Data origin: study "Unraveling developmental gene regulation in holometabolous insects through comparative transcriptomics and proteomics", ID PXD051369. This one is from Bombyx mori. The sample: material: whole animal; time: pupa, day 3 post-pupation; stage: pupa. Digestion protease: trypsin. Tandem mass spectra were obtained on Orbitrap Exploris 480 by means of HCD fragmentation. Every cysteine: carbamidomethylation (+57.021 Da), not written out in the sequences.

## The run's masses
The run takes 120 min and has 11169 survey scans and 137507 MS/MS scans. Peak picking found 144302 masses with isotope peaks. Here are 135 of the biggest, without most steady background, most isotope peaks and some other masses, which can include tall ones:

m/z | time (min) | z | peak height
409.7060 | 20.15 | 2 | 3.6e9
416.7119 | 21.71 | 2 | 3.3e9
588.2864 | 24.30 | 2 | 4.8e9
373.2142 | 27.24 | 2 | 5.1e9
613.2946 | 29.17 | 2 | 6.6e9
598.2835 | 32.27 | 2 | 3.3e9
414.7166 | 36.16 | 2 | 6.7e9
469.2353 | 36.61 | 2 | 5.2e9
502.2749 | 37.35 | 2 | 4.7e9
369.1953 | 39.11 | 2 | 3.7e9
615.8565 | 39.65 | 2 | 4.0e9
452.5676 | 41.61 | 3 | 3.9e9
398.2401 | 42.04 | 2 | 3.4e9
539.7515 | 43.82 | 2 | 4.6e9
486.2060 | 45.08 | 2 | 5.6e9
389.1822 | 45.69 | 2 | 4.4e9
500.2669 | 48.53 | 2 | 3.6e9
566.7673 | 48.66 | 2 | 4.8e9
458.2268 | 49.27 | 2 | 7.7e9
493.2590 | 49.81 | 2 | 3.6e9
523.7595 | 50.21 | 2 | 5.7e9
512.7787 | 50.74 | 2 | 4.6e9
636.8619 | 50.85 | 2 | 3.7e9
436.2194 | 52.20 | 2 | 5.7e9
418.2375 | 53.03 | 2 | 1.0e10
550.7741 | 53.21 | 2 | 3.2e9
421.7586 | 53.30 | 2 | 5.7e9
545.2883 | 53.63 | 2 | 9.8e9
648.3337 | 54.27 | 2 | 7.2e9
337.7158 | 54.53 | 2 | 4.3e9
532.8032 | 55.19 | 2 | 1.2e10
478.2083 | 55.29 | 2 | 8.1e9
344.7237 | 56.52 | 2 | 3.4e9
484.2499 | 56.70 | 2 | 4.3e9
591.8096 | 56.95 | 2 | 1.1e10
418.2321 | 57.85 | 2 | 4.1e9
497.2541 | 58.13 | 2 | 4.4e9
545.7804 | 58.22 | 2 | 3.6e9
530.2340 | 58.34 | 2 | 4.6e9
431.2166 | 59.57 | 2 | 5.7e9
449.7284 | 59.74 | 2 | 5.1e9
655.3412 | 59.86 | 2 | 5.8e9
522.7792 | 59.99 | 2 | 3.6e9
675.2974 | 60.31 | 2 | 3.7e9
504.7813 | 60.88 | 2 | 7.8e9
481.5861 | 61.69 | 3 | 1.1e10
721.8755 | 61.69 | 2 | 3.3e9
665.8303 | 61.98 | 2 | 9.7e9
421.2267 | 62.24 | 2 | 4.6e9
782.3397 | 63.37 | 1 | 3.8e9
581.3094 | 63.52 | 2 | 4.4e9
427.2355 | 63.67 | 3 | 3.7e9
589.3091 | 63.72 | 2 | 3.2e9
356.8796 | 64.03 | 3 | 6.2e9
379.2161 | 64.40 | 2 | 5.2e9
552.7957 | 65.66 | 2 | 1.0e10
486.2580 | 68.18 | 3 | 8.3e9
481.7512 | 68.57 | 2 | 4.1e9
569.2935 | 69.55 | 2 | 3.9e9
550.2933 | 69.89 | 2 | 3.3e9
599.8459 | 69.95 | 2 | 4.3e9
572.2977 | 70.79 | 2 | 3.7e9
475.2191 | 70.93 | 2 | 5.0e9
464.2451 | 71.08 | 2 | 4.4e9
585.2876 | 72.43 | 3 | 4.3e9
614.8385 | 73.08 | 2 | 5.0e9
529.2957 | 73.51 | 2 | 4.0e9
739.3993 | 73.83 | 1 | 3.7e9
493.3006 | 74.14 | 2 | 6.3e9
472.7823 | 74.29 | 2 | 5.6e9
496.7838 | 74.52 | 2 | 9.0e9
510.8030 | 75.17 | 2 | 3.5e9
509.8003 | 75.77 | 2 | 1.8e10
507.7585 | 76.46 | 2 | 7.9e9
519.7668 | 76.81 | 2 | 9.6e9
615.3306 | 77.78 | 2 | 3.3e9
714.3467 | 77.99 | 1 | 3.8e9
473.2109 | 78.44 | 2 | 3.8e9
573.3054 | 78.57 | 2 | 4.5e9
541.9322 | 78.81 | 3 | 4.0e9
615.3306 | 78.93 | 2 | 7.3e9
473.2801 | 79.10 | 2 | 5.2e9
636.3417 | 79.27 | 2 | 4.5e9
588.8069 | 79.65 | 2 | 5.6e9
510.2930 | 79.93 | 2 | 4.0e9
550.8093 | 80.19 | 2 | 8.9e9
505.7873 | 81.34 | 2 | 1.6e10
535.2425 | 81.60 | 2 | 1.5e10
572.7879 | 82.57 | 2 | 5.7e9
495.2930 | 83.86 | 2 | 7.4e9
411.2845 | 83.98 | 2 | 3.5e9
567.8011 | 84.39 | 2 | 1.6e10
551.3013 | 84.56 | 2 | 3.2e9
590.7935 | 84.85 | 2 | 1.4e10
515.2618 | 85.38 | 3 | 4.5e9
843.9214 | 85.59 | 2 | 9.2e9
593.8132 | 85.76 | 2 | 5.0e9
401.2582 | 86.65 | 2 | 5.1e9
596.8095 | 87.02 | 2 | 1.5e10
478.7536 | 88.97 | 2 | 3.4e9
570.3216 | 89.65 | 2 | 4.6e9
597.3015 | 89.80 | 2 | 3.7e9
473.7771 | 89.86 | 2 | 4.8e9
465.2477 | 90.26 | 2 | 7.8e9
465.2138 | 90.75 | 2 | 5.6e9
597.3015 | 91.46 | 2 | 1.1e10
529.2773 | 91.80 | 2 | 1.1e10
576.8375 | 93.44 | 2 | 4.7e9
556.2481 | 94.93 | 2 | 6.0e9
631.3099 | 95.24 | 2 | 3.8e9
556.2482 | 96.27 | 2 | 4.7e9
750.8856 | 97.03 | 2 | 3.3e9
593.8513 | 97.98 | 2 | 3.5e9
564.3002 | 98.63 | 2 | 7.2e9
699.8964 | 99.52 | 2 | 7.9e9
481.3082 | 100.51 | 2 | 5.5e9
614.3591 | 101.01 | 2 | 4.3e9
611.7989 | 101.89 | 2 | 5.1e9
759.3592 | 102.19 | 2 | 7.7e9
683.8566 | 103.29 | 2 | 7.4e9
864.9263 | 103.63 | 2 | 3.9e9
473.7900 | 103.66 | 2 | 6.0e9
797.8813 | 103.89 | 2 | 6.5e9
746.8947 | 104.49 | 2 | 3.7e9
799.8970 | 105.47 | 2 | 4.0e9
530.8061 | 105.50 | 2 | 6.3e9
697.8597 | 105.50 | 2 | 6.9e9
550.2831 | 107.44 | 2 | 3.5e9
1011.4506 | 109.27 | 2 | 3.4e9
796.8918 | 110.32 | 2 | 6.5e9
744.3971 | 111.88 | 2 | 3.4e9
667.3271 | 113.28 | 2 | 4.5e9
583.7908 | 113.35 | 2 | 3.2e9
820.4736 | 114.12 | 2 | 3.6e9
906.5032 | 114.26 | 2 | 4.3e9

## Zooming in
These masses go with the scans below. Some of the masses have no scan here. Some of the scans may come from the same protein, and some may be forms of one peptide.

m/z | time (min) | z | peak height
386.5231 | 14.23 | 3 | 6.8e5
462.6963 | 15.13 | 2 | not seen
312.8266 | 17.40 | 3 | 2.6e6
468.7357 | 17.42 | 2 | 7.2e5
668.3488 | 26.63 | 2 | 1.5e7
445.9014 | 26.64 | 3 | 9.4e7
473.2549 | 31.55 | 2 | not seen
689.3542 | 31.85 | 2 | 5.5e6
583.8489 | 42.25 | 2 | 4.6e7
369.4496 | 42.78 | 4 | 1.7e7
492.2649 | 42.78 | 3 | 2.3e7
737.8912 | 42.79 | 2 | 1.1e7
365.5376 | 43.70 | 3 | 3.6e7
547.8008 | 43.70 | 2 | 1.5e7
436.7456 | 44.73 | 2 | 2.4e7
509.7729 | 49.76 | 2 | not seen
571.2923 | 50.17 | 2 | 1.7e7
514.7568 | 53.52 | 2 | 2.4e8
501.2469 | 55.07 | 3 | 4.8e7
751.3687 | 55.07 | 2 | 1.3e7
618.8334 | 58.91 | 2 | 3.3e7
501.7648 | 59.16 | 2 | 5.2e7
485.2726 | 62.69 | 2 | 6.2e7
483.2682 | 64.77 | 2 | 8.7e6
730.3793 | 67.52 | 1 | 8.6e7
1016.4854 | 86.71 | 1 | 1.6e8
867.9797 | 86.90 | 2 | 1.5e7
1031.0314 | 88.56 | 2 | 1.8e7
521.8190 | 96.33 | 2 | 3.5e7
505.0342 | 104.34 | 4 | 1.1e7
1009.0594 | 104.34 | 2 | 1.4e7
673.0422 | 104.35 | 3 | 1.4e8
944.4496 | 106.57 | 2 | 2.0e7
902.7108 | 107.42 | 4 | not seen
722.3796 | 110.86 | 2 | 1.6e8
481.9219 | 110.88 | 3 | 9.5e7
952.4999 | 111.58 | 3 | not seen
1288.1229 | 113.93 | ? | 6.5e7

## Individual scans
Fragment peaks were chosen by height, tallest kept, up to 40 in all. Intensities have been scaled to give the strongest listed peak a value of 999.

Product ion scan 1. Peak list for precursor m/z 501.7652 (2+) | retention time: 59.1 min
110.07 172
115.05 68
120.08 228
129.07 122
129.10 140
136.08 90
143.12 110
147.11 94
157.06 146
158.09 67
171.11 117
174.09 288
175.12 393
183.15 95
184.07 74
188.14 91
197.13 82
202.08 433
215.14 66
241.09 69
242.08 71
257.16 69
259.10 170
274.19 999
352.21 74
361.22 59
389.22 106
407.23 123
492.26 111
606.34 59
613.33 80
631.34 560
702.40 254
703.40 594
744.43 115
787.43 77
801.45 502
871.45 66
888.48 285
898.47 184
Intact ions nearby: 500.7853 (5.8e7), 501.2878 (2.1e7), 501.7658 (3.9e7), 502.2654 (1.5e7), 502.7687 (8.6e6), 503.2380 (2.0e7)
Rank 1: NSGIELDVR (99%)
Fragment ions: internal GI-CO at 143.12 | y1-NH3 at 158.09 | internal GI at 171.11 | a2 at 174.09 | y1 at 175.12 | b2-H2O at 184.07 | b2 at 202.08 | b3-H2O at 241.09 | b3-NH3 at 242.08 | y2-NH3 at 257.16 | b3 at 259.10 | y2 at 274.19 | y3 at 389.22 | y5-H2O at 613.33 | y5 at 631.34 | y6 at 744.43 | y7 at 801.45 | y8-NH3 at 871.45 | y8 at 888.48

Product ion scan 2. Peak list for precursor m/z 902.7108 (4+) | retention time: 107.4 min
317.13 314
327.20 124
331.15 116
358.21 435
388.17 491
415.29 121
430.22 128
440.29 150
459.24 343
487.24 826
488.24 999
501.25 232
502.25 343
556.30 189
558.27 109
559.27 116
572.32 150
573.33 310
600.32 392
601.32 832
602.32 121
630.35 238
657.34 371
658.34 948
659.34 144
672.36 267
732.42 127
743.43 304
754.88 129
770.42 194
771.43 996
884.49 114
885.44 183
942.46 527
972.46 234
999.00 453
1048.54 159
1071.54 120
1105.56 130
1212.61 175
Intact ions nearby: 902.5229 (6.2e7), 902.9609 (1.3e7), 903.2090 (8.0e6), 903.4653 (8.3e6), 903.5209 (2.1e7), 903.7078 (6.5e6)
Rank 1: TLGCRPIASLDHFTAENLVNVDLVEEINEPGGK (90%)
Fragment ions: y4 at 358.21 | b16++ at 885.44 | b17++ at 942.46 | y9 at 972.46 | b18++ at 999.00 | b19++ at 1048.54 | y10 at 1071.54 | b20++ at 1105.56 | b22++ at 1212.61

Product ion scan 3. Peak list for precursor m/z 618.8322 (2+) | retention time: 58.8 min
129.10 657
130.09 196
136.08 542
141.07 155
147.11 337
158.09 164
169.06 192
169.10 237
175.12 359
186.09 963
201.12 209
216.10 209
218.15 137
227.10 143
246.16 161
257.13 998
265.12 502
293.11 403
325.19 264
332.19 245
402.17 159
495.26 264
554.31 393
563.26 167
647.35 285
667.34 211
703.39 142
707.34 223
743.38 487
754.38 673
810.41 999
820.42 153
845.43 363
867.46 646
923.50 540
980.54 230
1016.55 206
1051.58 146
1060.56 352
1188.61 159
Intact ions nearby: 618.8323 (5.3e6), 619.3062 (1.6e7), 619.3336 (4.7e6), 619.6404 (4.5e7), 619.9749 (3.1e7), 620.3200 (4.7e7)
Rank 1: ANALLSTAYGQK (99%)
Fragment ions: y1-H2O at 129.10 | y1-NH3 at 130.09 | immonium Y at 136.08 | y1 at 147.11 | a2 at 158.09 | b2-NH3 at 169.06 | b2 at 186.09 | internal LS at 201.12 | b3 at 257.13 | y3 at 332.19 | y4 at 495.26 | y6 at 667.34 | y7 at 754.38 | y8 at 867.46 | y9 at 980.54 | y10 at 1051.58

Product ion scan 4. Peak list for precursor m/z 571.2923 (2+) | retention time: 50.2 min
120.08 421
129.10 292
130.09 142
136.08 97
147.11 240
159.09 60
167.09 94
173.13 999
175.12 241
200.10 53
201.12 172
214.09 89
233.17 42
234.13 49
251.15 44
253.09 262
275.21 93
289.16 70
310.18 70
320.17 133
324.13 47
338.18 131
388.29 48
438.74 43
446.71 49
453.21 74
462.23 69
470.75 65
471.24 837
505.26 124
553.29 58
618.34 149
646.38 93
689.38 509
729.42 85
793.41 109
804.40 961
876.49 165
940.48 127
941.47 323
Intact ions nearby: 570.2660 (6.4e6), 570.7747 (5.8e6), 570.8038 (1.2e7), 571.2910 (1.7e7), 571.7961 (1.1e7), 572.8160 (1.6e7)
Rank 1: SLHDALCAVR (99%)
Fragment ions: a2 at 173.13 | y1 at 175.12 | b2 at 201.12 | internal LH at 251.15 | internal HD at 253.09 | b3-H2O at 320.17 | internal HDA at 324.13 | b3 at 338.18 | b4 at 453.21 | y8-H2O++ at 462.23 | y8++ at 471.24 | y4 at 505.26 | y5 at 618.34 | y6 at 689.38 | y7 at 804.40 | y8 at 941.47

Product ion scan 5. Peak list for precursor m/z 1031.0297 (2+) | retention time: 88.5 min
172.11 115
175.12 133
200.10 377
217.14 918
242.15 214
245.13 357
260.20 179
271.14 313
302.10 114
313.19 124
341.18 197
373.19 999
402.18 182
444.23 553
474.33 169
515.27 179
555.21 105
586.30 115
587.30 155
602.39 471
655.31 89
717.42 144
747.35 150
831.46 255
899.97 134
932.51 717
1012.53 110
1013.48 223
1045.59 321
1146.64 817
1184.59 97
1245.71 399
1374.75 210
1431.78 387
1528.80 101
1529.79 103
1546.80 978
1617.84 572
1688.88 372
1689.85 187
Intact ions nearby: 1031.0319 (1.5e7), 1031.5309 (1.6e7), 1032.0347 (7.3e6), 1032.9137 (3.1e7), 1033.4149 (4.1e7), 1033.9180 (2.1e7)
Rank 1: MIQAAN(+0.98)GEVTITNDGATILK (99%)
Fragment ions: internal QA at 200.10 | a2 at 217.14 | internal IQ at 242.15 | b2 at 245.13 | y2 at 260.20 | internal QAA at 271.14 | internal N(+0.98)GE at 302.10 | internal IQA at 313.19 | b3 at 373.19 | b4 at 444.23 | y4 at 474.33 | b5 at 515.27 | y6 at 602.39 | y7 at 717.42 | y8 at 831.46 | y18-H2O++ at 899.97 | y9 at 932.51 | y10 at 1045.59 | y11 at 1146.64 | y12 at 1245.71 | y13 at 1374.75 | y14 at 1431.78 | y15-H2O at 1528.80 | y15-H2O M+1 at 1529.79 | y15 at 1546.80 | y16 at 1617.84 | y17 at 1688.88

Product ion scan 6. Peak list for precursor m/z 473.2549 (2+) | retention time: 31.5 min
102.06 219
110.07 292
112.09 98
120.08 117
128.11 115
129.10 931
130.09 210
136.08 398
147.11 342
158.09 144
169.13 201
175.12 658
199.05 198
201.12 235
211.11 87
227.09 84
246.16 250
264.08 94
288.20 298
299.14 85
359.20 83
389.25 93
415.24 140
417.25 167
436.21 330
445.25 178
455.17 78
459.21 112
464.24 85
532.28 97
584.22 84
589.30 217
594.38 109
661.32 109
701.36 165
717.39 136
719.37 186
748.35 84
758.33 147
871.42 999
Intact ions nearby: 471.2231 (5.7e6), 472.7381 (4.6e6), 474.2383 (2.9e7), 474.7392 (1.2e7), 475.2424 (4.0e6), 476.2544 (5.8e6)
Rank 1: not identified

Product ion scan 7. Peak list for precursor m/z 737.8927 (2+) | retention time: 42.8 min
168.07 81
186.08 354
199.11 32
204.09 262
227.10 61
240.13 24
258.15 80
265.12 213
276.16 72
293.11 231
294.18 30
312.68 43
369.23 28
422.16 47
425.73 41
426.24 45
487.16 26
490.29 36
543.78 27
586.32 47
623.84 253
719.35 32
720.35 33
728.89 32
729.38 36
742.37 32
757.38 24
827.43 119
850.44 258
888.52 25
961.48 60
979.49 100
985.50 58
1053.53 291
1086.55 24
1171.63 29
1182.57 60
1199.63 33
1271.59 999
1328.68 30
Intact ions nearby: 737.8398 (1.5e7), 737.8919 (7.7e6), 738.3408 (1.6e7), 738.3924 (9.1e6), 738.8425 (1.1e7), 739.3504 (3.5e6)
Rank 1: LDLREDKDTIEK (99%)
Fragment ions: y2-H2O at 258.15 | y2 at 276.16 | y4 at 490.29 | b9++ at 543.78 | y10++ at 623.84 | precursor-H2O++ at 728.89 | precursor-NH3++ at 729.38 | b6 at 742.37 | b8 at 985.50 | b9 at 1086.55 | a10 at 1171.63 | b10 at 1199.63 | b11 at 1328.68

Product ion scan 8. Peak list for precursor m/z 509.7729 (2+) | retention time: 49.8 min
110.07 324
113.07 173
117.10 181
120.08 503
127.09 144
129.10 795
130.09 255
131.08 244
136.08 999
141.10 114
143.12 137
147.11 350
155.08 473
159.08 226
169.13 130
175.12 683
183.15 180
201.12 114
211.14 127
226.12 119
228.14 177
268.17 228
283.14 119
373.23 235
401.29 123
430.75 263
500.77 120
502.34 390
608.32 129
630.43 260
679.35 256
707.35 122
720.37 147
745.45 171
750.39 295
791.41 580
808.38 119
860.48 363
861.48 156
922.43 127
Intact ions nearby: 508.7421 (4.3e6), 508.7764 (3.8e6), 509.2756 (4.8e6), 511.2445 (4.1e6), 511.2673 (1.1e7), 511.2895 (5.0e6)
Rank 1: VQATMEALR (90%)
Fragment ions: y1 at 175.12 | b2 at 228.14 | precursor-H2O++ at 500.77 | y6 at 720.37 | y7 at 791.41

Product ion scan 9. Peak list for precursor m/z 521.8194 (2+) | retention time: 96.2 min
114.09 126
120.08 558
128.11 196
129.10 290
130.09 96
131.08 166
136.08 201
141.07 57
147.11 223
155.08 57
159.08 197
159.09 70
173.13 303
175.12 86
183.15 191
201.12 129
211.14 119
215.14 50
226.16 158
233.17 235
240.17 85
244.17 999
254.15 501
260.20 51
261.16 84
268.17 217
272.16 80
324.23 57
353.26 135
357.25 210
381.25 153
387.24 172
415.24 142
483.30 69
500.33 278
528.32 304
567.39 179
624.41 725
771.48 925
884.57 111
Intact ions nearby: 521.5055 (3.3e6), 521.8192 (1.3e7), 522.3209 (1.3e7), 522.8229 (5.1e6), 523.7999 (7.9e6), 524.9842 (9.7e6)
Rank 1: ASIFGPILPK (99%)
Fragment ions: immonium F at 120.08 | y1-H2O at 129.10 | y1-NH3 at 130.09 | a2 at 131.08 | b2-H2O at 141.07 | y1 at 147.11 | internal GP at 155.08 | b2 at 159.08 | internal SI-CO at 173.13 | internal PI-CO at 183.15 | internal SI at 201.12 | internal PI at 211.14 | y2-H2O at 226.16 | internal IF-CO at 233.17 | y2 at 244.17 | b3-H2O at 254.15 | internal IF at 261.16 | internal GPI at 268.17 | b3 at 272.16 | internal PIL at 324.23 | y3 at 357.25 | internal GPIL at 381.25 | internal IFGP at 415.24 | y5 at 567.39 | y6 at 624.41 | y7 at 771.48 | y8 at 884.57

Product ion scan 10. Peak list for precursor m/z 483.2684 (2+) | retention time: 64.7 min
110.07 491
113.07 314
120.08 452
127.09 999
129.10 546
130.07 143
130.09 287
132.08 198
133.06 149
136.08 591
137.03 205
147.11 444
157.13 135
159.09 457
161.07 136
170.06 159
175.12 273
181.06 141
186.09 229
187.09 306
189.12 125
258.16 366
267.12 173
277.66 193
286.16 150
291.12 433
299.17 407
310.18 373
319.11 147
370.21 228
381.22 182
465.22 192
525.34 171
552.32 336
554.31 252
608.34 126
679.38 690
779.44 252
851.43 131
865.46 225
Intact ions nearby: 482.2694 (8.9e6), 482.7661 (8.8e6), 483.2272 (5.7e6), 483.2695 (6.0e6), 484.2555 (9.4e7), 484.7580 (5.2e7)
Rank 1: VWANLAYK with an M+1 precursor (99%)
Fragment ions: y1-H2O at 129.10 | y1-NH3 at 130.09 | immonium Y at 136.08 | y1 at 147.11 | immonium W at 159.09 | a2 at 258.16 | b2 at 286.16 | internal ANL at 299.17 | y2 at 310.18 | internal ANLA at 370.21 | y3 at 381.22 | y5 at 608.34 | y6 at 679.38 | y7 at 865.46

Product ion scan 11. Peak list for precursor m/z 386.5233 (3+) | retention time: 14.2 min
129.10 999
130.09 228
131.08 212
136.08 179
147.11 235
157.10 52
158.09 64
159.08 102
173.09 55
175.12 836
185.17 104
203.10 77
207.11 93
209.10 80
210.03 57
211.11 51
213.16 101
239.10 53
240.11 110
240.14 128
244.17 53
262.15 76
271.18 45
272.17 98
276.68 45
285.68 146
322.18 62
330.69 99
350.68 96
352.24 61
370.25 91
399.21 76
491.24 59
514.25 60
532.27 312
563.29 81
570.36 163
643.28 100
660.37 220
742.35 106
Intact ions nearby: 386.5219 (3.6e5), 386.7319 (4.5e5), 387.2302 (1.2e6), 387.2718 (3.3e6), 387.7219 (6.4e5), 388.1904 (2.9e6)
Rank 1: SAEKVEDHSR (99%)
Fragment ions: a2 at 131.08 | y1-NH3 at 158.09 | b2 at 159.08 | y1 at 175.12 | y3 at 399.21 | y8-H2O++ at 491.24 | y5 at 643.28 | y6 at 742.35

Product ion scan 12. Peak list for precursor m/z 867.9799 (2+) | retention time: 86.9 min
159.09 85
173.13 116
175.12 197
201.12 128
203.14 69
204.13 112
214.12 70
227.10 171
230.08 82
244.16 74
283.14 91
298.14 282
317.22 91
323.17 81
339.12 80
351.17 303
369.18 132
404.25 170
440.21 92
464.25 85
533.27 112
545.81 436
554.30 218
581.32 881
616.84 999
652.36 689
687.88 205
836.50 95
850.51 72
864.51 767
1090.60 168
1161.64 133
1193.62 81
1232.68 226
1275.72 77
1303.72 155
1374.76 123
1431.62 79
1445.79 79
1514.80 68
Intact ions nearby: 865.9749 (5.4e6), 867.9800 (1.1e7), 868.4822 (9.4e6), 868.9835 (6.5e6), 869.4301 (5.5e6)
Rank 1: RPALLAGGGAPEAAAAASLA (90%)
Fragment ions: internal SL-CO at 173.13 | internal SL at 201.12 | y2 at 203.14 | internal AAA at 214.12 | internal PE at 227.10 | internal GGAP at 283.14 | internal APE at 298.14 | internal APEA at 369.18 | internal PEAAA at 440.21 | b12++ at 545.81 | b13++ at 581.32 | b14++ at 616.84 | b15++ at 652.36 | b16++ at 687.88 | b10 at 864.51 | b12 at 1090.60 | b13 at 1161.64 | b14 at 1232.68 | a15 at 1275.72 | b15 at 1303.72 | b16 at 1374.76 | b17 at 1445.79 | b18-H2O at 1514.80

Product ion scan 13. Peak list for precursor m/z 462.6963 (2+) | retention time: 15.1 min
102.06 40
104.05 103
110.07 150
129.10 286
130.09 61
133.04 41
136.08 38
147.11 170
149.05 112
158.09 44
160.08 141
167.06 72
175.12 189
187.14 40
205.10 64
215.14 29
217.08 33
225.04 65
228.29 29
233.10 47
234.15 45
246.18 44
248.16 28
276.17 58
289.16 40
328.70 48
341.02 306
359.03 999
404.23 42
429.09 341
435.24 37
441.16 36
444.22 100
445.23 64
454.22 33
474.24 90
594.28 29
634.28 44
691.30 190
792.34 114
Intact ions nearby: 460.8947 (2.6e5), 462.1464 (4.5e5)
Rank 1: MTGCGQGGR with an M+1 precursor (99%)
Fragment ions: immonium M at 104.05 | immonium C(cam) at 133.04 | y1-NH3 at 158.09 | y1 at 175.12 | a2 at 205.10 | b2 at 233.10 | y3 at 289.16 | y5 at 474.24 | y6 at 634.28 | y7 at 691.30 | y8 at 792.34

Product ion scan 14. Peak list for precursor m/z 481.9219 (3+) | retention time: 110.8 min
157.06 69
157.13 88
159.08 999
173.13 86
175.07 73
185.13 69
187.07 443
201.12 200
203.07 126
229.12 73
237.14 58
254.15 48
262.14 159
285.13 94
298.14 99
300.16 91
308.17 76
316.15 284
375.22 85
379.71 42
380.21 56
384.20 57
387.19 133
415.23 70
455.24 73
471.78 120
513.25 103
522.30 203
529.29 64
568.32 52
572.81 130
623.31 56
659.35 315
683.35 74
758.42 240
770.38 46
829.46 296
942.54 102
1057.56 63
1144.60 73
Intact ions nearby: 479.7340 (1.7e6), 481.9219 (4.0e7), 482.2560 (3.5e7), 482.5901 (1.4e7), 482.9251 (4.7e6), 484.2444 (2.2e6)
Rank 1: DALSDLAVHFLDK (99%)
Fragment ions: internal AL-CO at 157.13 | a2 at 159.08 | internal LS-CO at 173.13 | internal SD-CO at 175.07 | internal AL at 185.13 | b2 at 187.07 | internal LS at 201.12 | internal SD at 203.07 | internal DL at 229.12 | internal VH at 237.14 | y2 at 262.14 | internal HF at 285.13 | internal LSD-H2O at 298.14 | b3 at 300.16 | internal AVH at 308.17 | internal LSD at 316.15 | y3 at 375.22 | y6++ at 379.71 | internal VHF at 384.20 | b4 at 387.19 | y7++ at 415.23 | internal AVHF at 455.24 | y8++ at 471.78 | internal HFLD at 513.25 | y4 at 522.30 | y9++ at 529.29 | y10++ at 572.81 | y5 at 659.35 | y6 at 758.42 | y7 at 829.46 | y8 at 942.54 | y9 at 1057.56 | y10 at 1144.60

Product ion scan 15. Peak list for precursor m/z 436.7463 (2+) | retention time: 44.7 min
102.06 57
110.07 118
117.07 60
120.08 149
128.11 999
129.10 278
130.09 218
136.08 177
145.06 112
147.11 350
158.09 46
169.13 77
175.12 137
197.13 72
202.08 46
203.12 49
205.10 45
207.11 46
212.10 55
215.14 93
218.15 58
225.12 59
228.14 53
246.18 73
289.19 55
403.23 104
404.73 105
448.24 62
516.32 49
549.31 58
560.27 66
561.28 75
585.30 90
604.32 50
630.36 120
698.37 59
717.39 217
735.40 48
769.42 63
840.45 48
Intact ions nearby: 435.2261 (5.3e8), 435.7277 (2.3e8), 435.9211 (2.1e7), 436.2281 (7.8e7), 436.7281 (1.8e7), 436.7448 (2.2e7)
Rank 1: (+42.01)-LSNINAAK (90%)
Fragment ions: a1 at 128.11 | y1-H2O at 129.10 | y1-NH3 at 130.09 | y1 at 147.11 | internal SN at 202.08 | a2 at 215.14 | y2 at 218.15 | b2-H2O at 225.12 | internal NI at 228.14 | y3 at 289.19 | y4 at 403.23 | y5 at 516.32 | y6 at 630.36 | y7 at 717.39

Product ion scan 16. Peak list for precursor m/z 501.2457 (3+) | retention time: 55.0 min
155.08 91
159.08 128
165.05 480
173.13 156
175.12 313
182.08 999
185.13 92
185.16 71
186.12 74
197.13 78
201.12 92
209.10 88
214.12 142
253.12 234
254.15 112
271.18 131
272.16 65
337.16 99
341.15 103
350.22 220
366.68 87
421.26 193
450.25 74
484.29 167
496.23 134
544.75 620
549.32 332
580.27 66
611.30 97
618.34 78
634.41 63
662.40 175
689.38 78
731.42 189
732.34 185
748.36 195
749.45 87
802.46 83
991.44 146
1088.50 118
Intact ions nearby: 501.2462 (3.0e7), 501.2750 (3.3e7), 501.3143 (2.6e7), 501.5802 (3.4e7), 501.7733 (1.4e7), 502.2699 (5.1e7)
Rank 1: ASLAAPGADHYCLR (99%)
Fragment ions: b2 at 159.08 | y1 at 175.12 | b3-H2O at 254.15 | y2-NH3 at 271.18 | b3 at 272.16 | internal PGAD at 341.15 | y8++ at 496.23 | y9++ at 544.75 | y10++ at 580.27 | y4 at 611.30 | y5 at 748.36 | y8 at 991.44 | y9 at 1088.50

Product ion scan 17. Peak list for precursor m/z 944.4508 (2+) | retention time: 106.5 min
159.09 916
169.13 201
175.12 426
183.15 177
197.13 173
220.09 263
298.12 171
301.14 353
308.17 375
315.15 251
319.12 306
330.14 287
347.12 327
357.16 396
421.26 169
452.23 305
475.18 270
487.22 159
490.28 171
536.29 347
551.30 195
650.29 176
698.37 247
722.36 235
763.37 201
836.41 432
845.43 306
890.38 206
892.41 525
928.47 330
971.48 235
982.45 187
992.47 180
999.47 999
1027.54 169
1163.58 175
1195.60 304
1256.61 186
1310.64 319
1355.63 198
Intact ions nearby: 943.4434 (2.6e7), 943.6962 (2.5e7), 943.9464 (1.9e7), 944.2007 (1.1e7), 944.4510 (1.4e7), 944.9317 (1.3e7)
Rank 1: no confident match

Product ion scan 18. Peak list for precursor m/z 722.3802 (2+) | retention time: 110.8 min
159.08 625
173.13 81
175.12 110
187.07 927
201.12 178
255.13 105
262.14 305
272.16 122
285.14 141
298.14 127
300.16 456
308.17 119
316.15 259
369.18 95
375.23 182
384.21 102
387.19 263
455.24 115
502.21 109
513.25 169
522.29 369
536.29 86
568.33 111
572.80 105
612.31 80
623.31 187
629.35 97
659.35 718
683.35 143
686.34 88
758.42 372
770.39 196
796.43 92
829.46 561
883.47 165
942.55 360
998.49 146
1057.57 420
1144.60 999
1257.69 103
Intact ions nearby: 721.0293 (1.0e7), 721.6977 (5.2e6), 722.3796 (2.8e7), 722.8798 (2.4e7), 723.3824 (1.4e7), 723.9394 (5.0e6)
Same neutral mass as scan 14, in a different charge state and at about the same time. Recurring here: that scan's y4, y5, y6, y7, y8, y9, y10 and y10++.
Rank 1: DALSDLAVHFLDK (99%)
Fragment ions: a2 at 159.08 | internal LS-CO at 173.13 | b2 at 187.07 | internal LS at 201.12 | y2 at 262.14 | a3 at 272.16 | internal HF at 285.14 | internal LSD-H2O at 298.14 | b3 at 300.16 | internal AVH at 308.17 | internal LSD at 316.15 | b4-H2O at 369.18 | y3 at 375.23 | internal VHF at 384.21 | b4 at 387.19 | internal AVHF at 455.24 | b5 at 502.21 | internal HFLD at 513.25 | y4 at 522.29 | y10++ at 572.80 | y11++ at 629.35 | y5 at 659.35 | b7 at 686.34 | y6 at 758.42 | y7 at 829.46 | y8 at 942.55 | y9 at 1057.57 | y10 at 1144.60 | y11 at 1257.69

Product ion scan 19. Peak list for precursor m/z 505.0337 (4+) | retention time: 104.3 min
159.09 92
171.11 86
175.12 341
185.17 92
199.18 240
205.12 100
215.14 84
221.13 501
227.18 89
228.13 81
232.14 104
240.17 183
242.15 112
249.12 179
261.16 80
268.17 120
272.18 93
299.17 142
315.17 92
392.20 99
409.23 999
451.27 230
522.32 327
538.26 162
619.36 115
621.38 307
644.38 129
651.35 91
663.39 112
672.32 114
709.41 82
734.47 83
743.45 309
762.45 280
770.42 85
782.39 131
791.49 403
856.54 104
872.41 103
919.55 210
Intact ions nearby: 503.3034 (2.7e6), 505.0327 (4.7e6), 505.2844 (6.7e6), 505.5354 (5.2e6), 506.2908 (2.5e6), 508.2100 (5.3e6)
Rank 1: IGGTVEDAELIQGLVIPHR (99%)
Fragment ions: b2 at 171.11 | y1 at 175.12 | internal LI-CO at 199.18 | y3++ at 205.12 | internal LI at 227.18 | b3 at 228.13 | internal IQ at 242.15 | internal IQG at 299.17 | internal GGTV at 315.17 | y3-NH3 at 392.20 | y3 at 409.23 | y4 at 522.32 | y5 at 621.38 | b7 at 672.32 | y6 at 734.47 | y7 at 791.49 | b9 at 872.41 | y8 at 919.55

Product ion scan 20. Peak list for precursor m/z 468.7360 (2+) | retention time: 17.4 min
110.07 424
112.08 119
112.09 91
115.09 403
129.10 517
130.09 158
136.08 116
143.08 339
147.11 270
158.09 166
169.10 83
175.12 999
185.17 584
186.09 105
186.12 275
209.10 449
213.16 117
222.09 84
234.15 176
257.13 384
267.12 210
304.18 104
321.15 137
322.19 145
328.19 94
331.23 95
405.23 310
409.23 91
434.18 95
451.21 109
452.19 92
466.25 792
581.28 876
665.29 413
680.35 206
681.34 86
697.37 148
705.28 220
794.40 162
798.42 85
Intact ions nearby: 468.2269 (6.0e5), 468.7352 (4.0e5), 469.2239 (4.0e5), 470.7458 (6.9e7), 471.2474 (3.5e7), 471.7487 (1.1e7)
Rank 1: AANVN(+0.98)GPHR (99%)
Fragment ions: immonium H at 110.07 | immonium R-NH3 at 112.09 | a2 at 115.09 | b2 at 143.08 | y1-NH3 at 158.09 | y1 at 175.12 | internal AN at 186.09 | b3 at 257.13 | y3 at 409.23 | y4 at 466.25 | y5 at 581.28 | y6 at 680.35

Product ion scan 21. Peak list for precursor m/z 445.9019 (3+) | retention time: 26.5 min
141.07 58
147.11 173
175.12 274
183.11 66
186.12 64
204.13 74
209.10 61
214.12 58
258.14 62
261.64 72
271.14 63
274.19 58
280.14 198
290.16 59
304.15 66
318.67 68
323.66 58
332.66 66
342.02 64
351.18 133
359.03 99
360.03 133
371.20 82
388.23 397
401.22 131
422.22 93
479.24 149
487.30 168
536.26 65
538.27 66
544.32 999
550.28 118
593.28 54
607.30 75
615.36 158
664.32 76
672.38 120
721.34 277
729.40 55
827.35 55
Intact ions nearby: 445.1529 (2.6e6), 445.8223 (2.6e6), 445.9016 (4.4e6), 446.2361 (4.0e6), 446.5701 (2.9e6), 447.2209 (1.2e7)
Rank 1: AAHAAGAGGGAGVNVR (99%)
Fragment ions: y1 at 175.12 | internal VN-CO at 186.12 | internal AH at 209.10 | internal VN at 214.12 | internal GVN at 271.14 | y2 at 274.19 | b3 at 280.14 | b8++ at 304.15 | b9-H2O++ at 323.66 | b9++ at 332.66 | b4 at 351.18 | y3-NH3 at 371.20 | y3 at 388.23 | b5 at 422.22 | b6 at 479.24 | y4 at 487.30 | y5 at 544.32 | b7 at 550.28 | b8 at 607.30 | y6 at 615.36 | b9 at 664.32 | y7 at 672.38 | b10 at 721.34 | y8 at 729.40

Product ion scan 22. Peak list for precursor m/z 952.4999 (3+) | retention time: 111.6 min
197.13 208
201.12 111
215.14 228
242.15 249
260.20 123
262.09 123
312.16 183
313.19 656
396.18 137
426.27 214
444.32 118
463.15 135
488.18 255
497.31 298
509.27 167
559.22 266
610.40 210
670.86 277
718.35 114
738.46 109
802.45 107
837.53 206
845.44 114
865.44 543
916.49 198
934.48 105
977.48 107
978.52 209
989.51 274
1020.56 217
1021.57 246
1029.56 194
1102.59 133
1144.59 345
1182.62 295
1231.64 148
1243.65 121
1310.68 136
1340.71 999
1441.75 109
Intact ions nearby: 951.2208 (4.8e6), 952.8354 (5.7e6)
Rank 1: ALQLALQVVENM(+15.99)STPVDLNNEDALLK with an M+1 precursor (70%); or ALQLALQVVEN(+0.98)M(+15.99)STPVDLNNEDALLK (30%)
The extra dalton could be deamidation or an isotope peak.
Fragment ions under the best match: internal PV at 197.13 | internal LQ at 242.15 | y2 at 260.20 | internal NM(+15.99) at 262.09 | internal PVD at 312.16 | b3 at 313.19 | b4 at 426.27 | y4 at 444.32 | b5 at 497.31 | b6 at 610.40 | y12++ at 670.86 | b7 at 738.46 | y7 at 802.45 | b8 at 837.53 | y8 at 916.49 | y9 at 1029.56 | y10 at 1144.59 | y11 at 1243.65 | y12 at 1340.71 | y13 at 1441.75

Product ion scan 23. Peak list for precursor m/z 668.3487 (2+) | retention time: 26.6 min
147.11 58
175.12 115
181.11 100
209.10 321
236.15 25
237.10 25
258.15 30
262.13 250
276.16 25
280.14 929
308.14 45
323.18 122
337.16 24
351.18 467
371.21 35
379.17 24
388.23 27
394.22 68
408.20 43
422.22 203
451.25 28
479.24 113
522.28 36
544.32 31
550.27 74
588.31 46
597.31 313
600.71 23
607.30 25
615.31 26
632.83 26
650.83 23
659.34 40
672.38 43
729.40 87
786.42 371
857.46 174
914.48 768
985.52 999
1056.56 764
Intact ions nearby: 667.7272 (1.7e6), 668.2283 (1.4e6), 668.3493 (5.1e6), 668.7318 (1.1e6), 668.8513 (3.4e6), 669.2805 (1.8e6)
Same neutral mass as scan 21, at another charge and at about the same time. Shared peaks include scan 21's b6, b7, b8, y1, y3, y5, y7 and y8.
Rank 1: AAHAAGAGGGAGVNVR (99%)
Fragment ions: y1 at 175.12 | internal AH-CO at 181.11 | internal AH at 209.10 | b3-H2O at 262.13 | b3 at 280.14 | a4 at 323.18 | internal HAAG at 337.16 | b4 at 351.18 | y3-NH3 at 371.21 | y3 at 388.23 | a5 at 394.22 | b5 at 422.22 | a6 at 451.25 | b6 at 479.24 | a7 at 522.28 | y5 at 544.32 | b7 at 550.27 | y14++ at 597.31 | b8 at 607.30 | y15++ at 632.83 | precursor-H2O++ at 659.34 | y7 at 672.38 | y8 at 729.40 | y9 at 786.42 | y10 at 857.46 | y11 at 914.48 | y12 at 985.52 | y13 at 1056.56

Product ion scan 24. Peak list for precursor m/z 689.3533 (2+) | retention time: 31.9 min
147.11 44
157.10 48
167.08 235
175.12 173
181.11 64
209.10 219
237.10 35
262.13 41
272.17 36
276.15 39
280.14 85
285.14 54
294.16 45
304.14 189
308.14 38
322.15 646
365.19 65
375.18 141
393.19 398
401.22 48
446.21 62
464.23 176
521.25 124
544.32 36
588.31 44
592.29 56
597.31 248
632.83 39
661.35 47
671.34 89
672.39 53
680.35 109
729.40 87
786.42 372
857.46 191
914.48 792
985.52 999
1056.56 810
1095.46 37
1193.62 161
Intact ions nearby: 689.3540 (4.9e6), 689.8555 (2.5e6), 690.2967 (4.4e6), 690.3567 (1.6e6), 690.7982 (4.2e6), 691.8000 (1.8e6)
Against scan 21, the neutral mass is about 42.01 Da heavier. The peaks in common include that scan's y1, y5, y7 and y8. Moved by the same mass: scan 21's b3 to 322.15, b4 to 393.19, b5 to 464.23, b6 to 521.25, b7 to 592.29.
Rank 1: (+42.01)-AAHAAGAGGGAGVNVR (85%)
Fragment ions: a2 at 157.10 | b2-H2O at 167.08 | y1 at 175.12 | internal AH-CO at 181.11 | internal AH at 209.10 | internal AHA at 280.14 | a3 at 294.16 | b3-H2O at 304.14 | b3 at 322.15 | a4 at 365.19 | b4-H2O at 375.18 | b4 at 393.19 | b5 at 464.23 | b6 at 521.25 | y5 at 544.32 | b7 at 592.29 | y14++ at 597.31 | y15++ at 632.83 | y7 at 672.39 | precursor-H2O++ at 680.35 | y8 at 729.40 | y9 at 786.42 | y10 at 857.46 | y11 at 914.48 | y12 at 985.52 | y13 at 1056.56 | y14 at 1193.62

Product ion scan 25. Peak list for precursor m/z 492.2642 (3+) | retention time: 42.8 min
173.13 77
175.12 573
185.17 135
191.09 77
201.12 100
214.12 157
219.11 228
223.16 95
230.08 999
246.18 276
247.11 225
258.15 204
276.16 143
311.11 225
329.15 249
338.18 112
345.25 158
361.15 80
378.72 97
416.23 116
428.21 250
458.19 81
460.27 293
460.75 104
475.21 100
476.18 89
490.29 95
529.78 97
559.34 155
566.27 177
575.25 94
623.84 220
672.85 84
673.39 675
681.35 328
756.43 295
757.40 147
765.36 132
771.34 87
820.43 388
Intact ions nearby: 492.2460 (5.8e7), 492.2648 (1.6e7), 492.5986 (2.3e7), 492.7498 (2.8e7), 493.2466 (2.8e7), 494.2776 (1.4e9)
The same neutral mass as scan 7, at another charge and at about the same time. Shared peaks include that scan's y2, y4 and y10++.
Rank 1: LDLREDKDTIEK (90%)
Fragment ions: a2 at 201.12 | y2-H2O at 258.15 | y2 at 276.16 | y10+++ at 416.23 | y4 at 490.29 | y10++ at 623.84 | y11-NH3++ at 672.85 | y11++ at 681.35

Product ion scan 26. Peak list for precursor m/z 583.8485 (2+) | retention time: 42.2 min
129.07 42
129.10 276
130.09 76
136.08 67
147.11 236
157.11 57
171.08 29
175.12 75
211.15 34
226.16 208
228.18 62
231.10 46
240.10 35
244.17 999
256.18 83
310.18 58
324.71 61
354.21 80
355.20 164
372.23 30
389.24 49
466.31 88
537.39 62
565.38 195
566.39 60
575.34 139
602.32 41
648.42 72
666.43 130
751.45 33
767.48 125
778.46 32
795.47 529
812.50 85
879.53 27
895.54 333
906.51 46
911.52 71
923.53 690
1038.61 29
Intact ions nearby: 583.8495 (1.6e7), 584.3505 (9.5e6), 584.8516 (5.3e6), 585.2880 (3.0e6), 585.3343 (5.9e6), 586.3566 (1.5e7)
Rank 1: RVPLVTEQPK (99%)
Fragment ions: y1-H2O at 129.10 | y1-NH3 at 130.09 | y1 at 147.11 | y2-H2O at 226.16 | a2 at 228.18 | internal TE at 231.10 | y2 at 244.17 | b2 at 256.18 | b6-H2O++ at 324.71 | y3-H2O at 354.21 | y3-NH3 at 355.20 | y3 at 372.23 | b7-H2O++ at 389.24 | b4 at 466.31 | a5 at 537.39 | b5 at 565.38 | precursor-NH3++ at 575.34 | y5 at 602.32 | b6-H2O at 648.42 | b6 at 666.43 | a7 at 767.48 | b7 at 795.47 | a8 at 895.54 | b8-NH3 at 906.51 | y8 at 911.52 | b8 at 923.53

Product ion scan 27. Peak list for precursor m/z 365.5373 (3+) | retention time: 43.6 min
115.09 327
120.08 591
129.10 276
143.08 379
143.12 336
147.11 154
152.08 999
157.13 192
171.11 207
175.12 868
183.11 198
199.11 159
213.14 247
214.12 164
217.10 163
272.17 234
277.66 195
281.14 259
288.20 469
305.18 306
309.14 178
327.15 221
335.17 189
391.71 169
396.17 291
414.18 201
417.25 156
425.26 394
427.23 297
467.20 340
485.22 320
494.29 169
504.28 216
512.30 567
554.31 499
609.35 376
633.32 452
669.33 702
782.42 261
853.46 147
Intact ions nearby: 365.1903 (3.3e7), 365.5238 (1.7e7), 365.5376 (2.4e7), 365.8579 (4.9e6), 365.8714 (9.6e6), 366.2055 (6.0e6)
Rank 1: VAAAIDHLER (98%)
Fragment ions: a2 at 143.12 | b2 at 171.11 | y1 at 175.12 | internal AAA at 214.12 | y4++ at 277.66 | y5++ at 335.17 | y6++ at 391.71 | y3 at 417.25 | y7++ at 427.23 | y4 at 554.31 | y5 at 669.33 | y6 at 782.42

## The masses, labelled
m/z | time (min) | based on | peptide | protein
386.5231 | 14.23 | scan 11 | SAEKVEDHSR | Succinate dehydrogenase [ubiquinone] cytochrome b small subunit (A0A8R2AKP4)
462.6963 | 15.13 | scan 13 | MTGCGQGGR with an M+1 precursor | T-complex protein 1 subunit delta (Q2F6C4)
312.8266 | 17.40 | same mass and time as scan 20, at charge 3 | AANVN(+0.98)GPHR | T-complex protein 1 subunit delta (Q2F6C4)
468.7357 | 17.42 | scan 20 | AANVN(+0.98)GPHR | T-complex protein 1 subunit delta (Q2F6C4)
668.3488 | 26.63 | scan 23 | AAHAAGAGGGAGVNVR | T-complex protein 1 subunit delta (Q2F6C4)
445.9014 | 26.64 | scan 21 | AAHAAGAGGGAGVNVR | T-complex protein 1 subunit delta (Q2F6C4)
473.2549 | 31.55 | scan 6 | unknown | -
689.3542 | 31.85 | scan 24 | (+42.01)-AAHAAGAGGGAGVNVR | T-complex protein 1 subunit delta (Q2F6C4)
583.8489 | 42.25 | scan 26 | RVPLVTEQPK | Lipid storage droplets surface-binding protein 2 (A0A8R2G7F3)
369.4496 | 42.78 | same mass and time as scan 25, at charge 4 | LDLREDKDTIEK | Ras-related protein Rac1 (A0A8R1WRD4)
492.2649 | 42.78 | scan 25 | LDLREDKDTIEK | Ras-related protein Rac1 (A0A8R1WRD4)
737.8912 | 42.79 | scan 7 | LDLREDKDTIEK | Ras-related protein Rac1 (A0A8R1WRD4)
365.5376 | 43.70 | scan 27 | VAAAIDHLER | Lipid storage droplets surface-binding protein 2 (A0A8R2G7F3)
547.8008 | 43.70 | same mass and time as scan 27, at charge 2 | VAAAIDHLER | Lipid storage droplets surface-binding protein 2 (A0A8R2G7F3)
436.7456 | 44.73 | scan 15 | (+42.01)-LSNINAAK | T-complex protein 1 subunit delta (Q2F6C4)
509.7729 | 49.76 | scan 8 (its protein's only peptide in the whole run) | VQATMEALR | Glucose-fructose oxidoreductase domain-containing protein 1 (A0A8R2AQI4) (rests on one peptide)
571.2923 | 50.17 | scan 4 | SLHDALCAVR | T-complex protein 1 subunit delta (Q2F6C4)
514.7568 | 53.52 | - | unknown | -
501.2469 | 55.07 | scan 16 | ASLAAPGADHYCLR | T-complex protein 1 subunit delta (Q2F6C4)
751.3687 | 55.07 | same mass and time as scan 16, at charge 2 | ASLAAPGADHYCLR | T-complex protein 1 subunit delta (Q2F6C4)
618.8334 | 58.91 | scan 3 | ANALLSTAYGQK | Lipid storage droplets surface-binding protein 2 (A0A8R2G7F3)
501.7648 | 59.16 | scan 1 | NSGIELDVR | Lipid storage droplets surface-binding protein 2 (A0A8R2G7F3)
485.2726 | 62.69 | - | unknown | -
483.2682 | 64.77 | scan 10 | VWANLAYK with an M+1 precursor | Lipid storage droplets surface-binding protein 2 (A0A8R2G7F3)
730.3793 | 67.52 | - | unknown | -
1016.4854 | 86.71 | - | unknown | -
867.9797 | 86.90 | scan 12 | RPALLAGGGAPEAAAAASLA | T-complex protein 1 subunit delta (Q2F6C4)
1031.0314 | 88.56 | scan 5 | MIQAAN(+0.98)GEVTITNDGATILK | T-complex protein 1 subunit delta (Q2F6C4)
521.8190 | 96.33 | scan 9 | ASIFGPILPK | Succinate dehydrogenase [ubiquinone] cytochrome b small subunit (A0A8R2AKP4)
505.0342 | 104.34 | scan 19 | IGGTVEDAELIQGLVIPHR | T-complex protein 1 subunit delta (Q2F6C4)
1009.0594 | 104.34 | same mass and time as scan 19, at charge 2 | IGGTVEDAELIQGLVIPHR | T-complex protein 1 subunit delta (Q2F6C4)
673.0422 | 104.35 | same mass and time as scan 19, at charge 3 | IGGTVEDAELIQGLVIPHR | T-complex protein 1 subunit delta (Q2F6C4)
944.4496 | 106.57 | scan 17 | unknown | -
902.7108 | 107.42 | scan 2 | TLGCRPIASLDHFTAENLVNVDLVEEINEPGGK | T-complex protein 1 subunit delta (Q2F6C4)
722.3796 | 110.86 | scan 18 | DALSDLAVHFLDK | T-complex protein 1 subunit delta (Q2F6C4)
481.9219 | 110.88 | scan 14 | DALSDLAVHFLDK | T-complex protein 1 subunit delta (Q2F6C4)
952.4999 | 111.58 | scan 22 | ALQLALQVVENM(+15.99)STPVDLNNEDALLK with an M+1 precursor (uncertain) | T-complex protein 1 subunit delta (Q2F6C4)
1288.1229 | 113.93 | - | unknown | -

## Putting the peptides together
- Scans 1, 3, 10, 26 and 27: 5 peptides of Lipid storage droplets surface-binding protein 2 (100270785, A0A8R2G7F3). These scans cover residues 81-100, 144-155, 214-221 and 227-235 of its 306 residues.
- Scans 2, 4, 5, 12, 13, 14, 15, 16, 18, 19, 20, 21, 22, 23 and 24: 12 peptides of T-complex protein 1 subunit delta (692795, Q2F6C4). These scans cover residues 28-35, 53-72, 133-158, 210-237, 304-316, 336-368, 372-380, 400-409, 414-433, 435-448 and 478-493 of its 537 residues.
- Scans 9 and 11: 2 peptides of Succinate dehydrogenase [ubiquinone] cytochrome b small subunit (A0A8R2AKP4). These scans cover residues 68-77 and 130-139 of its 183 residues.